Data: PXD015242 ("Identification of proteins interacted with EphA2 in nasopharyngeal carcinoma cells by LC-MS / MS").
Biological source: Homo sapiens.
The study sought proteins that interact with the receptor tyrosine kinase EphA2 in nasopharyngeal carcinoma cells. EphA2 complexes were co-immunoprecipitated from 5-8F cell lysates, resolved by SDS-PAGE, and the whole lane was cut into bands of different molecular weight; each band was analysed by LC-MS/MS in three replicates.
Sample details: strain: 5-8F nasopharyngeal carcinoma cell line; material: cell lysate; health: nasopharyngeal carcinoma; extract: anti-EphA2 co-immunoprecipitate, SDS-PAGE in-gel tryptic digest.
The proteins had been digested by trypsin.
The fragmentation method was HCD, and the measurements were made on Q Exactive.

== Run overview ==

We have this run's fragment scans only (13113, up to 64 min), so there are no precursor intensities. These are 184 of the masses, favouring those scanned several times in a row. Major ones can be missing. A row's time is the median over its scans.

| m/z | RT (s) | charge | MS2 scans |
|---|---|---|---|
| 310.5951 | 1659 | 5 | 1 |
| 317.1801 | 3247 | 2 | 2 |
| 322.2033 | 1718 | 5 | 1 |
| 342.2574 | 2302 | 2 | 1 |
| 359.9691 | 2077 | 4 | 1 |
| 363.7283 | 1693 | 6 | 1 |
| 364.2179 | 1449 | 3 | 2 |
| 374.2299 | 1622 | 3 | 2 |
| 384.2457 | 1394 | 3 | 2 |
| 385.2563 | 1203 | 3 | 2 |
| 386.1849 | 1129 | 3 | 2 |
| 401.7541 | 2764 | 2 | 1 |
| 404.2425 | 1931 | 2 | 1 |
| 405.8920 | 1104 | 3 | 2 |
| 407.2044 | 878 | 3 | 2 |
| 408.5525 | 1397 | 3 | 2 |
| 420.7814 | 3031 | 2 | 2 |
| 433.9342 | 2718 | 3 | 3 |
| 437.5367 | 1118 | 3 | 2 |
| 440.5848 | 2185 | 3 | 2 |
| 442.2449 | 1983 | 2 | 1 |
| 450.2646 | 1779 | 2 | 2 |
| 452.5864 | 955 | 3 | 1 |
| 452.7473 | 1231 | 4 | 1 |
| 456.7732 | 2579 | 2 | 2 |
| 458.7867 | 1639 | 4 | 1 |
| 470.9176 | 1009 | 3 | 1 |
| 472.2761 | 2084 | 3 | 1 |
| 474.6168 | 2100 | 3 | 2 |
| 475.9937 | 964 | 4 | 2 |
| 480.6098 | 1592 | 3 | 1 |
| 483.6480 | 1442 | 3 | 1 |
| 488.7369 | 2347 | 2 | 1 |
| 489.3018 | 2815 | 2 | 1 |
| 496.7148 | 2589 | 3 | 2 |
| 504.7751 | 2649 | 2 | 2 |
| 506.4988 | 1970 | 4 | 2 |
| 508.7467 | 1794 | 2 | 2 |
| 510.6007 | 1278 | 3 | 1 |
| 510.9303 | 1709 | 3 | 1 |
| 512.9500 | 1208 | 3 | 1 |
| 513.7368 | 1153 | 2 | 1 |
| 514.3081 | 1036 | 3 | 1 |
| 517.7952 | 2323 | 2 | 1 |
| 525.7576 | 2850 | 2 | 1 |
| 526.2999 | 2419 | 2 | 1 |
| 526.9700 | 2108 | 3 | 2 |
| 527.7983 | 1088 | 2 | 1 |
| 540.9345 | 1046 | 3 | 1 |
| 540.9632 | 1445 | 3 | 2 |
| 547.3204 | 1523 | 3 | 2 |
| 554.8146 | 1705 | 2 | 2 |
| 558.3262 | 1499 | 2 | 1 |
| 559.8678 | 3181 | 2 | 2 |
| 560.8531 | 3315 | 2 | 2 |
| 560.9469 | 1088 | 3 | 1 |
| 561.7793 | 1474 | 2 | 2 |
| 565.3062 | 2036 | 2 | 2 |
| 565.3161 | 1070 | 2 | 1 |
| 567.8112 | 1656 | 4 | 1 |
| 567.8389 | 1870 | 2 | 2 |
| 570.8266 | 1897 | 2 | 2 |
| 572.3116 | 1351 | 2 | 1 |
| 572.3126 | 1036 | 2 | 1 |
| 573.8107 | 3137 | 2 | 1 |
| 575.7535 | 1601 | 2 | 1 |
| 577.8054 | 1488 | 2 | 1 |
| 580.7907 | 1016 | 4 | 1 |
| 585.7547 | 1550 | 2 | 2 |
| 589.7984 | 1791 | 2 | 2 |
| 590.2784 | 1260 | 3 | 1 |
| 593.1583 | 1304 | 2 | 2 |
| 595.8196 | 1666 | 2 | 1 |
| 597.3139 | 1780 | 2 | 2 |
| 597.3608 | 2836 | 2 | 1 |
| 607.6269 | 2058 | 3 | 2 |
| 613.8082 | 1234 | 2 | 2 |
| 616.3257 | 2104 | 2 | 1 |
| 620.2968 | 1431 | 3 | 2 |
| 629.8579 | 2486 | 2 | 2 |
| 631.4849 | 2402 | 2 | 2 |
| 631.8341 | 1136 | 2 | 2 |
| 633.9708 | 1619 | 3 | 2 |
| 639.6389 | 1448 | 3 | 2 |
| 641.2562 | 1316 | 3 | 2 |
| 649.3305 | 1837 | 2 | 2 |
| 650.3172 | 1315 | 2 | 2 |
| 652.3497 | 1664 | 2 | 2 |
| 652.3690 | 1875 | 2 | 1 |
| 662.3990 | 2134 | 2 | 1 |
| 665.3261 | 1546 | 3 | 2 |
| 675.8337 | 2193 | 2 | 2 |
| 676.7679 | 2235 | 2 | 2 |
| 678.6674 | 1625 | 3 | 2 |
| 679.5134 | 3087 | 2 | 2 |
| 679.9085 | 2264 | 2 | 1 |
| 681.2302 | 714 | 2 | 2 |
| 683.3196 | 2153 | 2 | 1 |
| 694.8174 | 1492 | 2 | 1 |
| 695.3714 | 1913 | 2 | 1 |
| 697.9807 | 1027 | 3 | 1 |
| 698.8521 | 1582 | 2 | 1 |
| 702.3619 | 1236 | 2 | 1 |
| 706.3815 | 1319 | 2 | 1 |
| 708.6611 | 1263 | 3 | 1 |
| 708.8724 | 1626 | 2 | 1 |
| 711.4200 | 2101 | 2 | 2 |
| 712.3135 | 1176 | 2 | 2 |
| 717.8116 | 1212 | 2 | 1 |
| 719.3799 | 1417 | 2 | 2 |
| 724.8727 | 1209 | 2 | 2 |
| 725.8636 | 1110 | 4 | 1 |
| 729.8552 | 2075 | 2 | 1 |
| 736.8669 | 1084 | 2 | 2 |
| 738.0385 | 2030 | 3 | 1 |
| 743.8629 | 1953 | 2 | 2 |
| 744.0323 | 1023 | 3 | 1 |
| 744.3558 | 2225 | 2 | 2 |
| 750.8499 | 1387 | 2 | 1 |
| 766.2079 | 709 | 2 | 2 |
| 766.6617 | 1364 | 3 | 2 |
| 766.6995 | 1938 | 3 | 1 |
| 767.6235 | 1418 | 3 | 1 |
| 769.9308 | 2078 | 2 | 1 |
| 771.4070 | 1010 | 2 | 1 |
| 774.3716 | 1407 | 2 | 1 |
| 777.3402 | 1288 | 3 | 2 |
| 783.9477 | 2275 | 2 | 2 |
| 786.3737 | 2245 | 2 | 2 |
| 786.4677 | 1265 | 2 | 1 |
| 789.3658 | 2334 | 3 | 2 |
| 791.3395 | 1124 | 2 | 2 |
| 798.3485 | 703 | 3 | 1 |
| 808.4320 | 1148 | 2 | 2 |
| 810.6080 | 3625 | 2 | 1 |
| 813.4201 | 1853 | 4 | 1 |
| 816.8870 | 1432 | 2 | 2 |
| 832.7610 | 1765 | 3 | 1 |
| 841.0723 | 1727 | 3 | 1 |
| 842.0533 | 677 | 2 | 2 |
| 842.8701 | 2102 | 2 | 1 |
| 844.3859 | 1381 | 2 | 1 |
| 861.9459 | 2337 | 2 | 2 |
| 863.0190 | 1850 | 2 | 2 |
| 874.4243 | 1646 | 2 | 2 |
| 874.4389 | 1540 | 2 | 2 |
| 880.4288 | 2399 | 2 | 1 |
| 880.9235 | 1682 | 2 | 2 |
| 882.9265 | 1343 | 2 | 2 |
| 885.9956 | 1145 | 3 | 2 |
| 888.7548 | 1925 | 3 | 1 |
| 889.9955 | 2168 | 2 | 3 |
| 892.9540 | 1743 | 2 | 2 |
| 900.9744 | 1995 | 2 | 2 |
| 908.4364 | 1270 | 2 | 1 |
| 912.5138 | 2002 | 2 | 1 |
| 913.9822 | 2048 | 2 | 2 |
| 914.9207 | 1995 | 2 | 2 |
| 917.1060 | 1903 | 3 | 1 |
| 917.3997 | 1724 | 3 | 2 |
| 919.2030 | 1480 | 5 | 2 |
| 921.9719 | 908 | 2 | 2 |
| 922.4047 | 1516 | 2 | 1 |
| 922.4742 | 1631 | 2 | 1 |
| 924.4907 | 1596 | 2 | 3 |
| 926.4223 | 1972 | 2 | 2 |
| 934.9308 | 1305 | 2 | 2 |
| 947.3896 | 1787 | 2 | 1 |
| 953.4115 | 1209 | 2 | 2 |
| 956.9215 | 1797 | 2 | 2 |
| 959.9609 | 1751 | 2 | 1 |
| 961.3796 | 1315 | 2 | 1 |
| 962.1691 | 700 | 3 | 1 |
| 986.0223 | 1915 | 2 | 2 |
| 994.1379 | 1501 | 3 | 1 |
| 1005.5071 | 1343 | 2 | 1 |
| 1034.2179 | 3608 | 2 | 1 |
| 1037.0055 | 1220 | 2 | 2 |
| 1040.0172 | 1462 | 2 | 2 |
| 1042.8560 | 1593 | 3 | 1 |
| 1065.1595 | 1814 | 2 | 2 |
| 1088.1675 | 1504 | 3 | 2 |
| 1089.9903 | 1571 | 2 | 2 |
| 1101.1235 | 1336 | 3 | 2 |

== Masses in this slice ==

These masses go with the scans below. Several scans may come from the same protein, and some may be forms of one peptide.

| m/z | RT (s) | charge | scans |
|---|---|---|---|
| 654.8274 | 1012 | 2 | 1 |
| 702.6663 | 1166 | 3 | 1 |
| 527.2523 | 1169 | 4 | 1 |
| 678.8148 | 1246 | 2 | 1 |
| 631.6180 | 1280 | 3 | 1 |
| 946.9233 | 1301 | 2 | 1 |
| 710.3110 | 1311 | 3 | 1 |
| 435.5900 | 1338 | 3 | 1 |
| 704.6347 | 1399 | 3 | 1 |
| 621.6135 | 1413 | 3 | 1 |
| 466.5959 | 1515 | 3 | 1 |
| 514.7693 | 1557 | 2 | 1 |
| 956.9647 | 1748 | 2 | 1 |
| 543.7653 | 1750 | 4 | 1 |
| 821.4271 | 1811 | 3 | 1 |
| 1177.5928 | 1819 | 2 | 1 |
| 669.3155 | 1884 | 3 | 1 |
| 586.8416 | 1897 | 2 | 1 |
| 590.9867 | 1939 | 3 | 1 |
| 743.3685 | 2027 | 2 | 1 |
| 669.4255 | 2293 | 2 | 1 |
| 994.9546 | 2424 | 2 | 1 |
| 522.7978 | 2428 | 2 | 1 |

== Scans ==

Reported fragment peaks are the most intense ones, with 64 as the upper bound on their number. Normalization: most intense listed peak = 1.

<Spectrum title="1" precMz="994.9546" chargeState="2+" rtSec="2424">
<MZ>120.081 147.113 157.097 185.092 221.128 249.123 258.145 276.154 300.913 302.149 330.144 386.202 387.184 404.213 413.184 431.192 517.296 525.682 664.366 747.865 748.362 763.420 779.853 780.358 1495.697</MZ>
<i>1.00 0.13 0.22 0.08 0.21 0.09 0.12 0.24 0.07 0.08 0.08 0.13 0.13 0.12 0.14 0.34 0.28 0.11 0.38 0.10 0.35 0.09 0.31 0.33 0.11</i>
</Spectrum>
Sequence: [Gln->pyro-Glu]-QAFTPSSTM[Oxidation]M[Oxidation]EVFLQEK
Confidence: very strong
Matched peaks: 147.113 y1 +K, 276.154 y2 +E, 404.213 y3 +Q, 517.296 y4 +L, 664.366 y5 +F, 763.420 y6 +V, 779.853 y13++, 330.144 b3 +[Gln->pyro-Glu]-QAF, 431.192 b4 +T, 258.145 y2-H2O, 386.202 y3-H2O, 387.184 y3-NH3, 413.184 b4-H2O, 302.149 a3, 157.097 int. PS-CO, 185.092 int. PS, 221.128 int. FT-CO, 249.123 int. FT, 120.081 Imm-F, 780.358 y13++ isotope

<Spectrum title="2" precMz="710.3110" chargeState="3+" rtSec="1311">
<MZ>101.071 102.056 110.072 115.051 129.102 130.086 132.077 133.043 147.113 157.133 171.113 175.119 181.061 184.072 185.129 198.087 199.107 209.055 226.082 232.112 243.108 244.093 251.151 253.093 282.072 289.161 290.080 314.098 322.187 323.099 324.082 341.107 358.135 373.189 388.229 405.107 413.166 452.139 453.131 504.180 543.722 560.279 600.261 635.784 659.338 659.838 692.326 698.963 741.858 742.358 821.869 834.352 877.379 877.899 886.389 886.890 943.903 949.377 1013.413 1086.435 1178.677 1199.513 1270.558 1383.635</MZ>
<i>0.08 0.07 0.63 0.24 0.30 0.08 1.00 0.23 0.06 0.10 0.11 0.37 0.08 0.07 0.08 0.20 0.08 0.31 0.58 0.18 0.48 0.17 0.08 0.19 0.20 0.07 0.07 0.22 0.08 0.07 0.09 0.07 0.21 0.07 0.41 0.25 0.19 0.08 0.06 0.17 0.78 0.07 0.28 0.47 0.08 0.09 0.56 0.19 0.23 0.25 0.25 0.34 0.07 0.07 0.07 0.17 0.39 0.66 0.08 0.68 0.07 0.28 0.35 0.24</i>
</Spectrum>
Sequence: NQDEC[Carbamidomethyl]VIALHDC[Carbamidomethyl]NGDVNR
Confidence: very strong
Matched peaks: 175.119 y1 +R, 289.161 y2 +N, 388.229 y3 +V, 560.279 y5 +GD, 834.352 y7 +C[Carbamidomethyl]N, 949.377 y8 +D, 1086.435 y9 +H, 543.722 y9++, 1199.513 y10 +L, 600.261 y10++, 1270.558 y11 +A, 635.784 y11++, 1383.635 y12 +I, 692.326 y12++, 741.858 y13++ +V, 821.869 y14++ +C[Carbamidomethyl], 886.389 y15++ +E, 943.903 y16++ +D, 243.108 b2 +NQ, 358.135 b3 +D, 877.379 y15-H2O++, 226.082 b2-NH3, 341.107 b3-NH3, 157.133 int. IA-CO, 185.129 int. IA, 244.093 int. QD, 251.151 int. LH, 253.093 int. HD, 290.080 int. EC[Carbamidomethyl], 322.187 int. ALH, 373.189 int. C[Carbamidomethyl]VI, 405.107 int. DEC[Carbamidomethyl], 101.071 Imm-Q, 102.056 Imm-E, 110.072 Imm-H, 133.043 Imm-C(cam), 742.358 y13++ isotope

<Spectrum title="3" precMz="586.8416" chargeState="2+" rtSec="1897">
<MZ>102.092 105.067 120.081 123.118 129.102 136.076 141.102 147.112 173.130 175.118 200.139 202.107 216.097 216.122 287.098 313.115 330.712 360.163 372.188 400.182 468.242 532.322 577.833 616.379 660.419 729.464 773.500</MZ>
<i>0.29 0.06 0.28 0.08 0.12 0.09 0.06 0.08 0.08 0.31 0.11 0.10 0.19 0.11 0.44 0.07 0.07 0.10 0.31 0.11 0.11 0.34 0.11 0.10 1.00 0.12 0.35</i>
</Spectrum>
Sequence: GDNLLPFLRK
Confidence: strong
Matched peaks: 147.112 y1 +K, 660.419 y5, 330.712 y5++, 773.500 y6 +L, 287.098 b3 +GDN, 400.182 b4 +L, 129.102 y1-H2O, 372.188 a4, 577.833 p-H2O++, 120.081 Imm-F

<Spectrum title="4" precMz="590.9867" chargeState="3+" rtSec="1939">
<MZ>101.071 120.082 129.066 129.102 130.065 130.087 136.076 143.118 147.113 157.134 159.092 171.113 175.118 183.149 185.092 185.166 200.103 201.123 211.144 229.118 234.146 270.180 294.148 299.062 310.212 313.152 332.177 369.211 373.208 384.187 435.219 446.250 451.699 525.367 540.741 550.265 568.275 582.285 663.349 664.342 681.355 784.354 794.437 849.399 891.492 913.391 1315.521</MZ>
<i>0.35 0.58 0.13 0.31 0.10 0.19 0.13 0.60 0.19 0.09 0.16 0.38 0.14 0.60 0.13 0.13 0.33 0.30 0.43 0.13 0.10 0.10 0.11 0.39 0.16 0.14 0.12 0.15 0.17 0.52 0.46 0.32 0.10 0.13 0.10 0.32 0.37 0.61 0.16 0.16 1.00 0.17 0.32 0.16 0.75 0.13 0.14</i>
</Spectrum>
Sequence: PSQAPSLAQPLVFSNSK
Confidence: very strong
Matched peaks: 147.113 y1 +K, 234.146 y2 +S, 435.219 y4 +SN, 582.285 y5 +F, 794.437 y7 +LV, 891.492 y8 +P, 446.250 y8++, 185.092 b2 +PS, 313.152 b3 +Q, 384.187 b4 +A, 568.275 b6 +PS, 681.355 b7 +L, 129.102 y1-H2O, 130.087 y1-NH3, 332.177 y6-H2O++, 550.265 b6-H2O, 663.349 b7-H2O, 183.149 int. PL-CO, 200.103 int. QA, 201.123 int. SL, 211.144 int. PL, 310.212 int. PLV, 369.211 int. APSL, 101.071 Imm-Q, 120.082 Imm-F

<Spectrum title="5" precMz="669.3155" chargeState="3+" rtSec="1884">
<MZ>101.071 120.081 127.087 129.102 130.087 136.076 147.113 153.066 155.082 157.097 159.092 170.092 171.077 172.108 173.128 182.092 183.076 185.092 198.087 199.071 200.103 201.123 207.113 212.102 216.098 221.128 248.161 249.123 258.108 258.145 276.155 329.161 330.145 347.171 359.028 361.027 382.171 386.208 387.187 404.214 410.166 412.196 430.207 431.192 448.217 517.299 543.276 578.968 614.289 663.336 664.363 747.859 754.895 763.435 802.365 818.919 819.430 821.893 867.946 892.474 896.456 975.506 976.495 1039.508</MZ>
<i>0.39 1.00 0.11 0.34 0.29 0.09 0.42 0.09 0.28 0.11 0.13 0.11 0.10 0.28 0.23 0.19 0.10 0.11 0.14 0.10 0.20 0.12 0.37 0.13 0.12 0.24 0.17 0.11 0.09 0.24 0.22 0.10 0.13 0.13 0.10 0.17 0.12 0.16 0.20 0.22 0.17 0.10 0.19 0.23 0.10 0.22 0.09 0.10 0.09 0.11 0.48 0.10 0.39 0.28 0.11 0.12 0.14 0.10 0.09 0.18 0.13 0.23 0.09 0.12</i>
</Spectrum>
Relative to scan 1, the neutral mass is about 17.03 Da heavier. Recurring here: that scan's y1, y2, y3, y4, y5 and y6. Moved by the same mass: scan 1's b3 to 347.171, b4 to 448.217.
Sequence: QAFTPSSTM[Oxidation]M[Oxidation]EVFLQEK
Confidence: very strong
Matched peaks: 147.113 y1 +K, 276.155 y2 +E, 404.214 y3 +Q, 517.299 y4 +L, 664.363 y5 +F, 763.435 y6 +V, 892.474 y7 +E, 1039.508 y8 +M[Oxidation], 200.103 b2 +QA, 347.171 b3 +F, 448.217 b4 +T, 129.102 y1-H2O, 130.087 y1-NH3, 258.145 y2-H2O, 386.208 y3-H2O, 387.187 y3-NH3, 975.506 y8-CH4SO, 182.092 b2-H2O, 183.076 b2-NH3, 329.161 b3-H2O, 330.145 b3-NH3, 430.207 b4-H2O, 431.192 b4-NH3, 614.289 b6-H2O, 802.365 b8-H2O, 101.071 a1, 172.108 a2, 157.097 int. PS-CO, 185.092 int. PS, 221.128 int. FT-CO, 249.123 int. FT, 258.108 int. QE, 120.081 Imm-F

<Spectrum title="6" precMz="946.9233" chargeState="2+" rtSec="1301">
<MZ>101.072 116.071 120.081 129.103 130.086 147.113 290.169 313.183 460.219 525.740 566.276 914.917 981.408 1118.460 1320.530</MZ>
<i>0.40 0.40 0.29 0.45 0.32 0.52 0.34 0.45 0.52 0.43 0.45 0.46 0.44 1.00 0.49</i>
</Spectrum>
Sequence: LAQM[Oxidation]ISDHNDADFEE[Methyl]K
Confidence: strong
Matched peaks: 147.113 y1 +K, 290.169 y2 +E[Methyl], 566.276 y4 +FE, 981.408 y8, 1118.460 y9 +H, 1320.530 y11 +SD, 313.183 b3 +LAQ, 460.219 b4 +M[Oxidation], 129.103 y1-H2O, 130.086 y1-NH3, 914.917 p-CH4SO++, 101.072 Imm-Q, 120.081 Imm-F

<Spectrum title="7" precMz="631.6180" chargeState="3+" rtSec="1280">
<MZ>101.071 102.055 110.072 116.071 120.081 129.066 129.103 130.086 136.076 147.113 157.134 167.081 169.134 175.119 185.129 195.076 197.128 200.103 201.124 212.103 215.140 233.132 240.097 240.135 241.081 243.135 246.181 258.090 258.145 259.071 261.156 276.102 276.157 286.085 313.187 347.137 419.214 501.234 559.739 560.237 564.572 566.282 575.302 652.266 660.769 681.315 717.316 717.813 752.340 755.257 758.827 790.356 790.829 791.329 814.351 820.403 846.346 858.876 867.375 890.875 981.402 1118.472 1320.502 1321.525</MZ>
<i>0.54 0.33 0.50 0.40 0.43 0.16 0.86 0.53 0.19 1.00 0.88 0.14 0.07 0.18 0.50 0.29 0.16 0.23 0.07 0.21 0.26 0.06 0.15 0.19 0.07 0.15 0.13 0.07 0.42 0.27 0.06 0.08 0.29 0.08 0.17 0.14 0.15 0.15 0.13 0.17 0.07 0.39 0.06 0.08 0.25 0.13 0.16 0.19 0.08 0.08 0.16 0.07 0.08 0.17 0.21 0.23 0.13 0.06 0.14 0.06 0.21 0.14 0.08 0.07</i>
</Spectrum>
Same neutral mass as scan 6, at another charge and at about the same time. A modification may sit on another residue here, which would move the fragments between the two sites. Shared peaks include that scan's b3, y1, y4, y8 and y9.
Sequence: LAQM[Oxidation]ISDHNDADFE[Methyl]EK
Confidence: strong
Matched peaks: 147.113 y1 +K, 276.157 y2 +E, 419.214 y3 +E[Methyl], 566.282 y4 +F, 681.315 y5 +D, 752.340 y6 +A, 867.375 y7 +D, 981.402 y8 +N, 1118.472 y9 +H, 559.739 y9++, 660.769 y11++ +SD, 717.316 y12++ +I, 790.829 y13++ +M[Oxidation], 185.129 b2 +LA, 313.187 b3 +Q, 129.103 y1-H2O, 130.086 y1-NH3, 258.145 y2-H2O, 652.266 y11-NH3++, 758.827 y13-CH4SO++, 846.346 y14-NH3++, 157.134 a2, 200.103 int. AQ, 201.124 int. IS, 276.102 int. QM[Oxidation], 347.137 int. AQM[Oxidation], 101.071 Imm-Q, 102.055 Imm-E, 110.072 Imm-H, 120.081 Imm-F, 560.237 y9++ isotope, 717.813 y12++ isotope

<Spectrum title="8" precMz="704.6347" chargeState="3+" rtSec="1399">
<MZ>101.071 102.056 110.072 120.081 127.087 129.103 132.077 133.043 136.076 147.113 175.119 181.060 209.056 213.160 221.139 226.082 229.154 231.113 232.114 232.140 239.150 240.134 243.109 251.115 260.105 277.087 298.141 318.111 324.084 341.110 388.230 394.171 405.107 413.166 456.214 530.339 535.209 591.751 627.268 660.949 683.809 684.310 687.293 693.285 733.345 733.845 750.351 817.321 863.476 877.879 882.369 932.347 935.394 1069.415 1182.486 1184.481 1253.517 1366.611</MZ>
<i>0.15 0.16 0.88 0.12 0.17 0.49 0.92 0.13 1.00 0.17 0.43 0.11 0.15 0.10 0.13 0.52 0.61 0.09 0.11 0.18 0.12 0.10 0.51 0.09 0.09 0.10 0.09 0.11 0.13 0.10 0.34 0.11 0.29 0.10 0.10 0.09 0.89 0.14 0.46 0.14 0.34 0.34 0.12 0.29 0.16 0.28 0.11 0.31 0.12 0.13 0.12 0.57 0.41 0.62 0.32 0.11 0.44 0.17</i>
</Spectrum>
Against scan 2, this peptide measures about 17.03 Da lighter. Recurring here: scan 2's b2, y1 and y3. Moved by the same mass, divided by the ion's charge: scan 2's y7 to 817.321, y8 to 932.347, y9 to 1069.415, y9++ to 535.209, y10 to 1182.486.
Sequence: NQDEC[Carbamidomethyl]VIALHDC[Carbamidomethyl]N[Ammonia-loss]GDVNR
Confidence: moderate
Matched peaks: 175.119 y1 +R, 388.230 y3 +VN, 817.321 y7, 932.347 y8 +D, 1069.415 y9 +H, 535.209 y9++, 1182.486 y10 +L, 591.751 y10++, 1253.517 y11 +A, 627.268 y11++, 1366.611 y12 +I, 683.809 y12++, 733.345 y13++ +V, 877.879 y15++ +EC[Carbamidomethyl], 935.394 y16++ +D, 243.109 b2 +NQ, 226.082 b2-NH3, 341.110 b3-NH3, 213.160 int. VI, 260.105 int. C[Carbamidomethyl]V, 405.107 int. DEC[Carbamidomethyl], 101.071 Imm-Q, 102.056 Imm-E, 110.072 Imm-H, 133.043 Imm-C(cam), 684.310 y12++ isotope, 733.845 y13++ isotope

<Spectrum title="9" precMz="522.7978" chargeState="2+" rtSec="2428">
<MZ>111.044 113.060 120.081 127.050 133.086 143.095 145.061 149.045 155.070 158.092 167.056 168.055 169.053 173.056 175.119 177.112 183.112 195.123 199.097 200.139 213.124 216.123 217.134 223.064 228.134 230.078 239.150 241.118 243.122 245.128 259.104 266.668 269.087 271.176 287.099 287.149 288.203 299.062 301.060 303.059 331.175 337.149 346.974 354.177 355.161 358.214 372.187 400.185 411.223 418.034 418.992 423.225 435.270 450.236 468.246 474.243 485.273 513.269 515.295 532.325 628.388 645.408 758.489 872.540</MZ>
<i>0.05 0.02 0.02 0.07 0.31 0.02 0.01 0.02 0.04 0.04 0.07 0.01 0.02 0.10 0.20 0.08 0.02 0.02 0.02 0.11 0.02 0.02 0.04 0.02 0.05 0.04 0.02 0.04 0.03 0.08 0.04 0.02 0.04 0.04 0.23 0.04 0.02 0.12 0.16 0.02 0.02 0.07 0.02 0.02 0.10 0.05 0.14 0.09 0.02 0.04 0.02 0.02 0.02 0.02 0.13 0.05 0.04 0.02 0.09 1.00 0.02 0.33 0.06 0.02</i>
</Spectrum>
Against scan 3, the neutral mass is about 128.09 Da lighter. Recurring here: that scan's b3 and b4. Moved by the same mass, divided by the ion's charge: that scan's y5 to 532.325 (y4 here), y5++ to 266.668 (y4++ here), y6 to 645.408 (y5 here).
Sequence: GDNLLPFLR
Confidence: very strong
Matched peaks: 175.119 y1 +R, 288.203 y2 +L, 435.270 y3 +F, 532.325 y4 +P, 266.668 y4++, 645.408 y5 +L, 758.489 y6 +L, 872.540 y7 +N, 173.056 b2 +GD, 287.099 b3 +N, 400.185 b4 +L, 513.269 b5 +L, 158.092 y1-NH3, 271.176 y2-NH3, 515.295 y4-NH3, 628.388 y5-NH3, 485.273 y8-H2O++, 269.087 b3-H2O, 145.061 a2, 259.104 a3, 372.187 a4, 200.139 int. NL-CO, 217.134 int. PF-CO, 228.134 int. NL, 230.078 int. DN, 245.128 int. PF, 358.214 int. LPF, 120.081 Imm-F

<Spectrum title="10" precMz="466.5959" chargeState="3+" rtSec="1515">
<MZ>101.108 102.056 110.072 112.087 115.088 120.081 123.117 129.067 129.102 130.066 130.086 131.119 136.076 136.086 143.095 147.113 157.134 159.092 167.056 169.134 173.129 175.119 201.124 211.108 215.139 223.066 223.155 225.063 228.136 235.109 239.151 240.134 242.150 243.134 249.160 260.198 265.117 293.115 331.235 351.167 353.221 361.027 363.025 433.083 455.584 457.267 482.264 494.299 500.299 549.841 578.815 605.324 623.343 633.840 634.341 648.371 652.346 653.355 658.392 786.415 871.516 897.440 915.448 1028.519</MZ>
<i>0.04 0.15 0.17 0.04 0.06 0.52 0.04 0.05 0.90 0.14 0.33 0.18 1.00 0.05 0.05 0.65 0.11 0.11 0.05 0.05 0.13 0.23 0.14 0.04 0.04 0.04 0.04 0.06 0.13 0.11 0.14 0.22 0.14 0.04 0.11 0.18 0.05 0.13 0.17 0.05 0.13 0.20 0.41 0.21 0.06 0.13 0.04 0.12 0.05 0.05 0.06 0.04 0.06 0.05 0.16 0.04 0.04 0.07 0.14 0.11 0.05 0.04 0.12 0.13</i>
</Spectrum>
Sequence: LQKLEYEYALK
Confidence: very strong
Matched peaks: 147.113 y1 +K, 260.198 y2 +L, 331.235 y3 +A, 494.299 y4 +Y, 623.343 y5 +E, 786.415 y6 +Y, 915.448 y7 +E, 578.815 y9++ +KL, 242.150 b2 +LQ, 129.102 y1-H2O, 130.086 y1-NH3, 605.324 y5-H2O, 897.440 y7-H2O, 633.840 y10-H2O++, 634.341 y10-NH3++, 353.221 b3-NH3, 101.108 Imm-K, 102.056 Imm-E, 136.076 Imm-Y

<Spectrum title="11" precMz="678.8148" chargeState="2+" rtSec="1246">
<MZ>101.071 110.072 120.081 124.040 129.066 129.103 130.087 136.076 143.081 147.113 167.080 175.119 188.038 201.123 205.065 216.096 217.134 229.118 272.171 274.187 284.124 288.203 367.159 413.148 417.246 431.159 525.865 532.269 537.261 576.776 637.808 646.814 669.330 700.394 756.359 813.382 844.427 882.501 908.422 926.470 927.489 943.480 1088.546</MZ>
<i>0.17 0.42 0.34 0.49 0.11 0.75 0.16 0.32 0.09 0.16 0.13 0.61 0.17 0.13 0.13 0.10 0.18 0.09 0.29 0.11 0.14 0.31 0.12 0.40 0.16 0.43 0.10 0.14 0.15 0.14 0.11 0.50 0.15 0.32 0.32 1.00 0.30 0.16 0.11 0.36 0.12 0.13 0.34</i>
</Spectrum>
Sequence: [Gln->pyro-Glu]-QATM[Oxidation]LGSHDELR
Confidence: very strong
Matched peaks: 175.119 y1 +R, 288.203 y2 +L, 417.246 y3 +E, 532.269 y4 +D, 669.330 y5 +H, 756.359 y6 +S, 813.382 y7 +G, 926.470 y8 +L, 537.261 y9++ +M[Oxidation], 284.124 b3 +[Gln->pyro-Glu]-QAT, 431.159 b4 +M[Oxidation], 367.159 b4-CH4SO, 413.148 b4-H2O, 646.814 p-CH4SO++, 101.071 Imm-Q, 110.072 Imm-H

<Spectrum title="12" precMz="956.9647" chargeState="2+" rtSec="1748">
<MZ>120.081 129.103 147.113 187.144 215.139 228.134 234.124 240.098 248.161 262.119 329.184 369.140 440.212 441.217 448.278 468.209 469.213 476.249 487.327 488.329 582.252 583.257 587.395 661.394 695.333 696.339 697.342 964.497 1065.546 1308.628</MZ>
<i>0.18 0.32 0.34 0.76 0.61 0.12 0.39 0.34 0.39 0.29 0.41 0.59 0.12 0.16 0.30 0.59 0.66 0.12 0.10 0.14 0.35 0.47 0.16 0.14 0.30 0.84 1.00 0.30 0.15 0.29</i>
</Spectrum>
Sequence: TLNFEDQTSTDNVSITK
Confidence: very strong
Matched peaks: 147.113 y1 +K, 248.161 y2 +T, 448.278 y4 +SI, 661.394 y6 +NV, 964.497 y9 +STD, 1065.546 y10 +T, 1308.628 y12 +DQ, 215.139 b2 +TL, 329.184 b3 +N, 476.249 b4 +F, 129.103 y1-H2O, 187.144 a2, 120.081 Imm-F

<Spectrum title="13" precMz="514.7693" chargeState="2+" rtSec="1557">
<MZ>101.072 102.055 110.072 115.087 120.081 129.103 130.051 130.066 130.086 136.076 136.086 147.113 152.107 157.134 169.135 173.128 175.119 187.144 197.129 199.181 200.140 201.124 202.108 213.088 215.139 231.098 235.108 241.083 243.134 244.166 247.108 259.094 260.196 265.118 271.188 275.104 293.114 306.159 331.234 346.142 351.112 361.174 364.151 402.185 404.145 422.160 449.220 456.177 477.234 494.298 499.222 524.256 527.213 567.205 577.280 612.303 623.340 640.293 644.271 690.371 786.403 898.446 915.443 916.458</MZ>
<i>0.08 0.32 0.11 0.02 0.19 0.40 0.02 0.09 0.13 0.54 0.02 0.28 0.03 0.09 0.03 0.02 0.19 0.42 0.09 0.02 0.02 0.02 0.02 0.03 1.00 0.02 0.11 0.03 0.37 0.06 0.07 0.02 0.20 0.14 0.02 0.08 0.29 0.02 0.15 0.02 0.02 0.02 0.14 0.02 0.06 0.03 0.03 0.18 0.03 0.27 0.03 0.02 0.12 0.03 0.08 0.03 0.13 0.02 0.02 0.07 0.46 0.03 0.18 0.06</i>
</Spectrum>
Relative to scan 10, this peptide measures about 369.24 Da lighter. The peaks in common include scan 10's y1, y2, y3, y4, y5, y6 and y7.
Sequence: LEYEYALK
Confidence: very strong
Matched peaks: 147.113 y1 +K, 260.196 y2 +L, 331.234 y3 +A, 494.298 y4 +Y, 623.340 y5 +E, 786.403 y6 +Y, 915.443 y7 +E, 243.134 b2 +LE, 129.103 y1-H2O, 130.086 y1-NH3, 449.220 y7-H2O++, 215.139 a2, 235.108 int. YA, 265.118 int. EY-CO, 275.104 int. EY-H2O, 293.114 int. EY, 346.142 int. EYA-H2O, 364.151 int. EYA, 456.177 int. YEY, 477.234 int. EYAL, 527.213 int. YEYA, 102.055 Imm-E, 136.076 Imm-Y

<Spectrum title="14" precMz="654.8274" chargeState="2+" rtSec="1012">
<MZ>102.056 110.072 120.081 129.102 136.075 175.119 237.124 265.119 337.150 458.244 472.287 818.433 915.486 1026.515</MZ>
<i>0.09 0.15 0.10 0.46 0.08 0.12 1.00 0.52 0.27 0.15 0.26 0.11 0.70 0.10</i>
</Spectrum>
Sequence: TYEPSSATPVTR
Confidence: strong
Matched peaks: 175.119 y1 +R, 472.287 y4 +PVT, 818.433 y8, 915.486 y9 +P, 458.244 y9++, 265.119 b2 +TY, 1026.515 y10-H2O, 237.124 a2, 102.056 Imm-E, 136.075 Imm-Y

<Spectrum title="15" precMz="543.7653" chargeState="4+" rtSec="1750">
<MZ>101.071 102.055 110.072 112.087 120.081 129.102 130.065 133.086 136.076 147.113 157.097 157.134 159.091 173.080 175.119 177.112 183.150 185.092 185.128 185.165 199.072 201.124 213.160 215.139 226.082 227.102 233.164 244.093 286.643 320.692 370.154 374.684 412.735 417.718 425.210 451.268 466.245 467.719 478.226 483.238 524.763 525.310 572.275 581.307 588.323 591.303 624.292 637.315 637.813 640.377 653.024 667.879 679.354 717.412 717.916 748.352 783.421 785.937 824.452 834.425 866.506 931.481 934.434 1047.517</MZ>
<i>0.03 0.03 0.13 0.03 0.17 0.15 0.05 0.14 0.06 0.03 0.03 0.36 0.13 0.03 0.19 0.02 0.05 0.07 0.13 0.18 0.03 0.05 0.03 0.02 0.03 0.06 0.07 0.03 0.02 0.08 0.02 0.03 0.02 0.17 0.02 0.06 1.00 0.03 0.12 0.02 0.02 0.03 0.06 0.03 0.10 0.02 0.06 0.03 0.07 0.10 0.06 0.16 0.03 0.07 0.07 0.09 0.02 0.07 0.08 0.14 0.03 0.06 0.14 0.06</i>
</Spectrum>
Sequence: ALENNKDNPEIWC[Carbamidomethyl]HYLR
Confidence: very strong
Matched peaks: 175.119 y1 +R, 451.268 y3 +YL, 588.323 y4 +H, 748.352 y5 +C[Carbamidomethyl], 374.684 y5++, 934.434 y6 +W, 467.719 y6++, 1047.517 y7 +I, 637.315 y9++ +PE, 425.210 y9+++, 185.128 b2 +AL, 157.134 a2, 102.055 Imm-E, 110.072 Imm-H, 112.087 Imm-R-NH3, 136.076 Imm-Y, 159.091 Imm-W

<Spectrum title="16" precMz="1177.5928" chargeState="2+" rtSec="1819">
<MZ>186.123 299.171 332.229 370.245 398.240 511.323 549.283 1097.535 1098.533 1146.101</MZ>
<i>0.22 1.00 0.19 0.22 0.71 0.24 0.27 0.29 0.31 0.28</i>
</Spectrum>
Sequence: AINVLLEGNPDTHSWEM[Oxidation]VGKK
Confidence: weak
Matched peaks: 332.229 y3 +GKK, 299.171 b3 +AIN, 398.240 b4 +V, 511.323 b5 +L, 370.245 a4, 186.123 int. GK

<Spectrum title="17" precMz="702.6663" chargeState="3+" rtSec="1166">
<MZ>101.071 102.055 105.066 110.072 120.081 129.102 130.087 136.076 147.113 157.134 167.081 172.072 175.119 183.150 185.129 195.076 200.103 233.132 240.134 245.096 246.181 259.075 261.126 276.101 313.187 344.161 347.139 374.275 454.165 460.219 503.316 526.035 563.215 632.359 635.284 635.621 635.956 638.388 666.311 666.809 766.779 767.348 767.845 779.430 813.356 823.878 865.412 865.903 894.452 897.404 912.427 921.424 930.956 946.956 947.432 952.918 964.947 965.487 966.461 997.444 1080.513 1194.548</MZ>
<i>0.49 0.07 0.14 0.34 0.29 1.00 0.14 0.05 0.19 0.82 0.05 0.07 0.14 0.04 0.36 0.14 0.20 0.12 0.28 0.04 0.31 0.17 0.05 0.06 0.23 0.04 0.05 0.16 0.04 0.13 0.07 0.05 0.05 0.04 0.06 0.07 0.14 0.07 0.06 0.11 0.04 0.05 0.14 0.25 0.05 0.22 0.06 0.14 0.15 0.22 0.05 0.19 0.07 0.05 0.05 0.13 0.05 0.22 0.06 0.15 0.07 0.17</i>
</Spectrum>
Compared with scan 7, the neutral mass is about 213.14 Da heavier. Recurring here: scan 7's b2, b3 and y1. Moved by the same mass: scan 7's y3 to 632.359 (y5 here), y4 to 779.430 (y6 here), y5 to 894.452 (y7 here), y6 to 965.487 (y8 here), y7 to 1080.513 (y9 here).
Sequence: LAQM[Oxidation]ISDHNDADFEEKVK
Confidence: very strong
Matched peaks: 147.113 y1 +K, 246.181 y2 +V, 374.275 y3 +K, 503.316 y4 +E, 632.359 y5 +E, 779.430 y6 +F, 894.452 y7 +D, 965.487 y8 +A, 1080.513 y9 +D, 1194.548 y10 +N, 666.311 y11++ +H, 767.348 y13++ +SD, 823.878 y14++ +I, 897.404 y15++ +M[Oxidation], 185.129 b2 +LA, 313.187 b3 +Q, 460.219 b4 +M[Oxidation], 912.427 b8, 129.102 y1-H2O, 130.087 y1-NH3, 952.918 y16-NH3++, 157.134 a2, 200.103 int. AQ, 233.132 int. M[Oxidation]I-CO, 261.126 int. M[Oxidation]I, 276.101 int. QM[Oxidation], 347.139 int. AQM[Oxidation], 454.165 int. SDHN, 101.071 Imm-Q, 102.055 Imm-E, 110.072 Imm-H, 120.081 Imm-F

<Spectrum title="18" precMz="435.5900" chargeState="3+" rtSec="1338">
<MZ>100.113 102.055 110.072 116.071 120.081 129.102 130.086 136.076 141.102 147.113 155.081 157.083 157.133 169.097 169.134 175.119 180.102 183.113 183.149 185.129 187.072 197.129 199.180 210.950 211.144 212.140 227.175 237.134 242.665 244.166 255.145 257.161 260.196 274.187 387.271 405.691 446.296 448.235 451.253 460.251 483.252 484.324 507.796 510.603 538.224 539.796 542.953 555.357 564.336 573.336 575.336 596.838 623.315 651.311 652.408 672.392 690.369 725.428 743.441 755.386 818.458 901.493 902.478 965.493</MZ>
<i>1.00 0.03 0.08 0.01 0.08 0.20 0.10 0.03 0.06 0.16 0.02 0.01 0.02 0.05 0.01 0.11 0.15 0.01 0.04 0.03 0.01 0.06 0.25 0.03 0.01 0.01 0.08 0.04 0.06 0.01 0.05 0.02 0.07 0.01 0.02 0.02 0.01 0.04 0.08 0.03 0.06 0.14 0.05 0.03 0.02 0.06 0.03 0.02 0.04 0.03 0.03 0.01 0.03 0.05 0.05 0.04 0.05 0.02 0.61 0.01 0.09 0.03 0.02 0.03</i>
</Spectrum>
Sequence: ILLM[Oxidation]KDESVLK
Confidence: very strong
Matched peaks: 147.113 y1 +K, 260.196 y2 +L, 446.296 y4 +SV, 575.336 y5 +E, 690.369 y6 +D, 818.458 y7 +K, 965.493 y8 +M[Oxidation], 483.252 y8++, 539.796 y9++ +L, 227.175 b2 +IL, 129.102 y1-H2O, 130.086 y1-NH3, 901.493 y8-CH4SO, 451.253 y8-CH4SO++, 507.796 y9-CH4SO++, 199.180 a2, 102.055 Imm-E

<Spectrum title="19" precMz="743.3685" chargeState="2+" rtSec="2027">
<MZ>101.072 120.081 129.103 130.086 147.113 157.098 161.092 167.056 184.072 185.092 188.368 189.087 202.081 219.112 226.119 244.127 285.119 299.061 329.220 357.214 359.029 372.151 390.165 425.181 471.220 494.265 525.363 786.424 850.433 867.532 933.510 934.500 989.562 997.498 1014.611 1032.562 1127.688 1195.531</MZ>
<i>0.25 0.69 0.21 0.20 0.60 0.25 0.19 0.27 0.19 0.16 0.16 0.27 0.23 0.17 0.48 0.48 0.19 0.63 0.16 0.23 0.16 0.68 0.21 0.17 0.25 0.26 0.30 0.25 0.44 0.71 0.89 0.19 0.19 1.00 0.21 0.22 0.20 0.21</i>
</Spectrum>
Sequence: STNSVFGGLESM[Oxidation]IK
Confidence: strong
Matched peaks: 147.113 y1 +K, 494.265 y4 +SM[Oxidation]I, 850.433 y8, 997.498 y9 +F, 189.087 b2 +ST, 390.165 b4 +NS, 129.103 y1-H2O, 130.086 y1-NH3, 933.510 y9-CH4SO, 285.119 b3-H2O, 372.151 b4-H2O, 471.220 b5-H2O, 161.092 a2, 120.081 Imm-F

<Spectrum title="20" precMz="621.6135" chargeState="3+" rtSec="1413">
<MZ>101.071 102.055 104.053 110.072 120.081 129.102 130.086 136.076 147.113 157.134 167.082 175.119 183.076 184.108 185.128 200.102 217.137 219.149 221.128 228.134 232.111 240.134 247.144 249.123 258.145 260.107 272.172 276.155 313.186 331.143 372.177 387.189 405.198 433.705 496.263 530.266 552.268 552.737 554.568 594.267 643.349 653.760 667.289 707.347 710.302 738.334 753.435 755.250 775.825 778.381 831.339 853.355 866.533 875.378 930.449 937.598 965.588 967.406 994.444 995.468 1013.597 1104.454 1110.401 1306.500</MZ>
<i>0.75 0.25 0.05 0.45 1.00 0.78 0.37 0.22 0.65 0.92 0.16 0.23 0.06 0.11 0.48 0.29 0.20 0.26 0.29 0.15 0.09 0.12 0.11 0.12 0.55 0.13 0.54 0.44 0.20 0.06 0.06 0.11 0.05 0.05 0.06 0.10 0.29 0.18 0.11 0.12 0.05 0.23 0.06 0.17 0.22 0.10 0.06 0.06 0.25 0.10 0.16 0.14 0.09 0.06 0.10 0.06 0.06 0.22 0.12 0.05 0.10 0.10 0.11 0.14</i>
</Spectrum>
Compared with scan 7, the neutral mass is about 30.01 Da lighter. The peaks in common include that scan's b2, b3, y1 and y2. Moved by the same mass, divided by the ion's charge: scan 7's y13++ to 775.825.
Sequence: LAQMISDHNDADFEEK
Confidence: very strong
Matched peaks: 147.113 y1 +K, 276.155 y2 +E, 405.198 y3 +E, 552.268 y4 +F, 667.289 y5 +D, 738.334 y6 +A, 853.355 y7 +D, 967.406 y8 +N, 1104.454 y9 +H, 552.737 y9++, 1306.500 y11 +SD, 653.760 y11++, 710.302 y12++ +I, 775.825 y13++ +M, 875.378 y15++ +AQ, 185.128 b2 +LA, 313.186 b3 +Q, 129.102 y1-H2O, 130.086 y1-NH3, 258.145 y2-H2O, 387.189 y3-H2O, 831.339 y14-NH3++, 157.134 a2, 200.102 int. AQ, 232.111 int. QM-CO, 260.107 int. QM, 331.143 int. AQM, 101.071 Imm-Q, 102.055 Imm-E, 104.053 Imm-M, 110.072 Imm-H, 120.081 Imm-F

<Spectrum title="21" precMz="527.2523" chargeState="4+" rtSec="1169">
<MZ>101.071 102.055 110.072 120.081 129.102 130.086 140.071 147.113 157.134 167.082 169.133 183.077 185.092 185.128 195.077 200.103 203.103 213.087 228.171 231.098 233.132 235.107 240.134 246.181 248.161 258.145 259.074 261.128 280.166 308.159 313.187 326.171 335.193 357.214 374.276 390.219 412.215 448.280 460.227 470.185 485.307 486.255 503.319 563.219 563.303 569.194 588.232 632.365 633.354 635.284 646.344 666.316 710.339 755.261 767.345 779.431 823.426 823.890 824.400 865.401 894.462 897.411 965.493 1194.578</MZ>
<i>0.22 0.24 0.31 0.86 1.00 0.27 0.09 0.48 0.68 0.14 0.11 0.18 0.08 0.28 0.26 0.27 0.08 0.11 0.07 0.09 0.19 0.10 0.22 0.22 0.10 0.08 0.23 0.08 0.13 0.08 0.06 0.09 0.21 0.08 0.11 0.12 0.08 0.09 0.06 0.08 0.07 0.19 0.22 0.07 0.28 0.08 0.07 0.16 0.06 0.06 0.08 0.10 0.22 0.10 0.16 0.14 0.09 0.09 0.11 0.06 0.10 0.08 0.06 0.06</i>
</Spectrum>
Same neutral mass as scan 17, in a different charge state and at about the same time. Shared peaks include scan 17's y5, y6, y7, y8, y11++, y13++, y14++ and y15++.
Sequence: LAQM[Oxidation]ISDHNDADFEEKVK
Confidence: very strong
Matched peaks: 147.113 y1 +K, 246.181 y2 +V, 374.276 y3 +K, 503.319 y4 +E, 632.365 y5 +E, 779.431 y6 +F, 390.219 y6++, 894.462 y7 +D, 965.493 y8 +A, 1194.578 y10 +ND, 666.316 y11++ +H, 767.345 y13++ +SD, 823.890 y14++ +I, 897.411 y15++ +M[Oxidation], 185.128 b2 +LA, 313.187 b3 +Q, 460.227 b4 +M[Oxidation], 129.102 y1-H2O, 130.086 y1-NH3, 228.171 y2-H2O, 485.307 y4-H2O, 865.401 y15-CH4SO++, 157.134 a2, 200.103 int. AQ, 233.132 int. M[Oxidation]I-CO, 240.134 int. EK-H2O, 258.145 int. EK, 261.128 int. M[Oxidation]I, 357.214 int. EKV, 486.255 int. EEKV, 101.071 Imm-Q, 102.055 Imm-E, 110.072 Imm-H, 120.081 Imm-F

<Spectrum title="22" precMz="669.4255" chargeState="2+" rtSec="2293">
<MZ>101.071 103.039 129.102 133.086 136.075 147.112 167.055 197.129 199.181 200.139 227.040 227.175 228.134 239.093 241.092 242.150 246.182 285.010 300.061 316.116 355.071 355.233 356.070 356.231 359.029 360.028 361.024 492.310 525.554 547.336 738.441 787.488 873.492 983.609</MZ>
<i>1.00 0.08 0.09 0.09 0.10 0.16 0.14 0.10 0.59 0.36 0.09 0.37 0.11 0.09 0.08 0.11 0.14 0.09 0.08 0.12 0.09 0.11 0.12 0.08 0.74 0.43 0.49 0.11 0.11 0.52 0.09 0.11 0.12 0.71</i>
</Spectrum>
Sequence: LLQPVVDTILVK
Confidence: strong
Matched peaks: 147.112 y1 +K, 246.182 y2 +V, 787.488 y7, 983.609 y9 +PV, 492.310 y9++, 227.175 b2 +LL, 355.233 b3 +Q, 129.102 y1-H2O, 547.336 y10-H2O++, 199.181 a2, 101.071 Imm-Q

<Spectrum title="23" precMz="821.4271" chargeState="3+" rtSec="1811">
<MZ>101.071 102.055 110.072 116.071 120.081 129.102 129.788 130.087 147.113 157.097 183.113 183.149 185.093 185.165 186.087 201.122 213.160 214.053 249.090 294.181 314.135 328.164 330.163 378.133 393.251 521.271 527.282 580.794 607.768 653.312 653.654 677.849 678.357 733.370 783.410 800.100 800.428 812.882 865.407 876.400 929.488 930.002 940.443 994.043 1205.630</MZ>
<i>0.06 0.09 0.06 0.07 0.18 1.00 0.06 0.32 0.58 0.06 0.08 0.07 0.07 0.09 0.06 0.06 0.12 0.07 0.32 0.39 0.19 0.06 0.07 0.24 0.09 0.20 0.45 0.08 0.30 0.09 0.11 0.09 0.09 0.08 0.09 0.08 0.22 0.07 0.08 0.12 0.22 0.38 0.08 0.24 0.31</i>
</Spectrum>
Sequence: TM[Oxidation]EVKPC[Carbamidomethyl]PFRPYHSPLLVFK
Confidence: strong
Matched peaks: 147.113 y1 +K, 294.181 y2 +F, 393.251 y3 +V, 929.488 y15++, 249.090 b2 +TM[Oxidation], 378.133 b3 +E, 129.102 y1-H2O, 130.087 y1-NH3, 185.093 b2-CH4SO, 314.135 b3-CH4SO, 800.100 p-CH4SO+++, 102.055 Imm-E, 110.072 Imm-H, 120.081 Imm-F, 800.428 p-CH4SO+++ isotope

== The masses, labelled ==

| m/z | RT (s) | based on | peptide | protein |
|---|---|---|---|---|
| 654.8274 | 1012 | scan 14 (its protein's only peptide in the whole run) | TYEPSSATPVTR | TTC3 (rests on one peptide) |
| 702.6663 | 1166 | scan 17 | LAQM[Oxidation]ISDHNDADFEEKVK | UBAP2L |
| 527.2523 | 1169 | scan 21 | LAQM[Oxidation]ISDHNDADFEEKVK | UBAP2L |
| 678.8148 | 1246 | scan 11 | [Gln->pyro-Glu]-QATM[Oxidation]LGSHDELR | POLR1A |
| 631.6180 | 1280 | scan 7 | LAQM[Oxidation]ISDHNDADFE[Methyl]EK | UBAP2L |
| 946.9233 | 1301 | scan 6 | LAQM[Oxidation]ISDHNDADFEE[Methyl]K | UBAP2L |
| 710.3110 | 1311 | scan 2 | NQDEC[Carbamidomethyl]VIALHDC[Carbamidomethyl]NGDVNR | UBAP2L |
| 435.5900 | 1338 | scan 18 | ILLM[Oxidation]KDESVLK | ZFC3H1 |
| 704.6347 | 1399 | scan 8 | NQDEC[Carbamidomethyl]VIALHDC[Carbamidomethyl]N[Ammonia-loss]GDVNR (uncertain) | UBAP2L, if the peptide is right |
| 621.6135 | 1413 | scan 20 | LAQMISDHNDADFEEK | UBAP2L |
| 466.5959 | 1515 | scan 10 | LQKLEYEYALK | ZFC3H1 |
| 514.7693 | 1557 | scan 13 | LEYEYALK | ZFC3H1 |
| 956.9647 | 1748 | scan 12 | TLNFEDQTSTDNVSITK | ZFC3H1 |
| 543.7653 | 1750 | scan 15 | ALENNKDNPEIWC[Carbamidomethyl]HYLR | ZFC3H1 |
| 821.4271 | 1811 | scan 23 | TM[Oxidation]EVKPC[Carbamidomethyl]PFRPYHSPLLVFK | ZFC3H1 |
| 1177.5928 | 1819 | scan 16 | AINVLLEGNPDTHSWEM[Oxidation]VGKK (uncertain) | UBAP2L, if the peptide is right |
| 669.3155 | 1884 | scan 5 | QAFTPSSTM[Oxidation]M[Oxidation]EVFLQEK | UBAP2L |
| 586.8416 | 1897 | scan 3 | GDNLLPFLRK | ZFC3H1 |
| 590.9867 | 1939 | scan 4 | PSQAPSLAQPLVFSNSK | UBAP2L |
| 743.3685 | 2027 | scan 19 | STNSVFGGLESM[Oxidation]IK | ZFC3H1 |
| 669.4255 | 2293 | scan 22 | LLQPVVDTILVK | MAP3K1 |
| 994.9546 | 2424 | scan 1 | [Gln->pyro-Glu]-QAFTPSSTM[Oxidation]M[Oxidation]EVFLQEK | UBAP2L |
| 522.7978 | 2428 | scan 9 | GDNLLPFLR | ZFC3H1 |

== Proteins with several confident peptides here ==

- Scans 1, 2, 4, 5, 6, 7, 17, 20 and 21: 5 peptides of Ubiquitin-associated protein 2-like (UBAP2L, Q14157). These scans cover residues 38-55, 64-81, 304-320 and 422-438 of its 1087 residues. Scans 8 and 16 may belong here too.
- Scans 3, 9, 10, 12, 13, 15, 18, 19 and 23: 9 peptides of Zinc finger C3H1 domain-containing protein (ZFC3H1, O60293). These scans cover residues 263-279, 726-739, 838-848, 969-979, 1135-1154, 1393-1409 and 1686-1695 of its 1989 residues.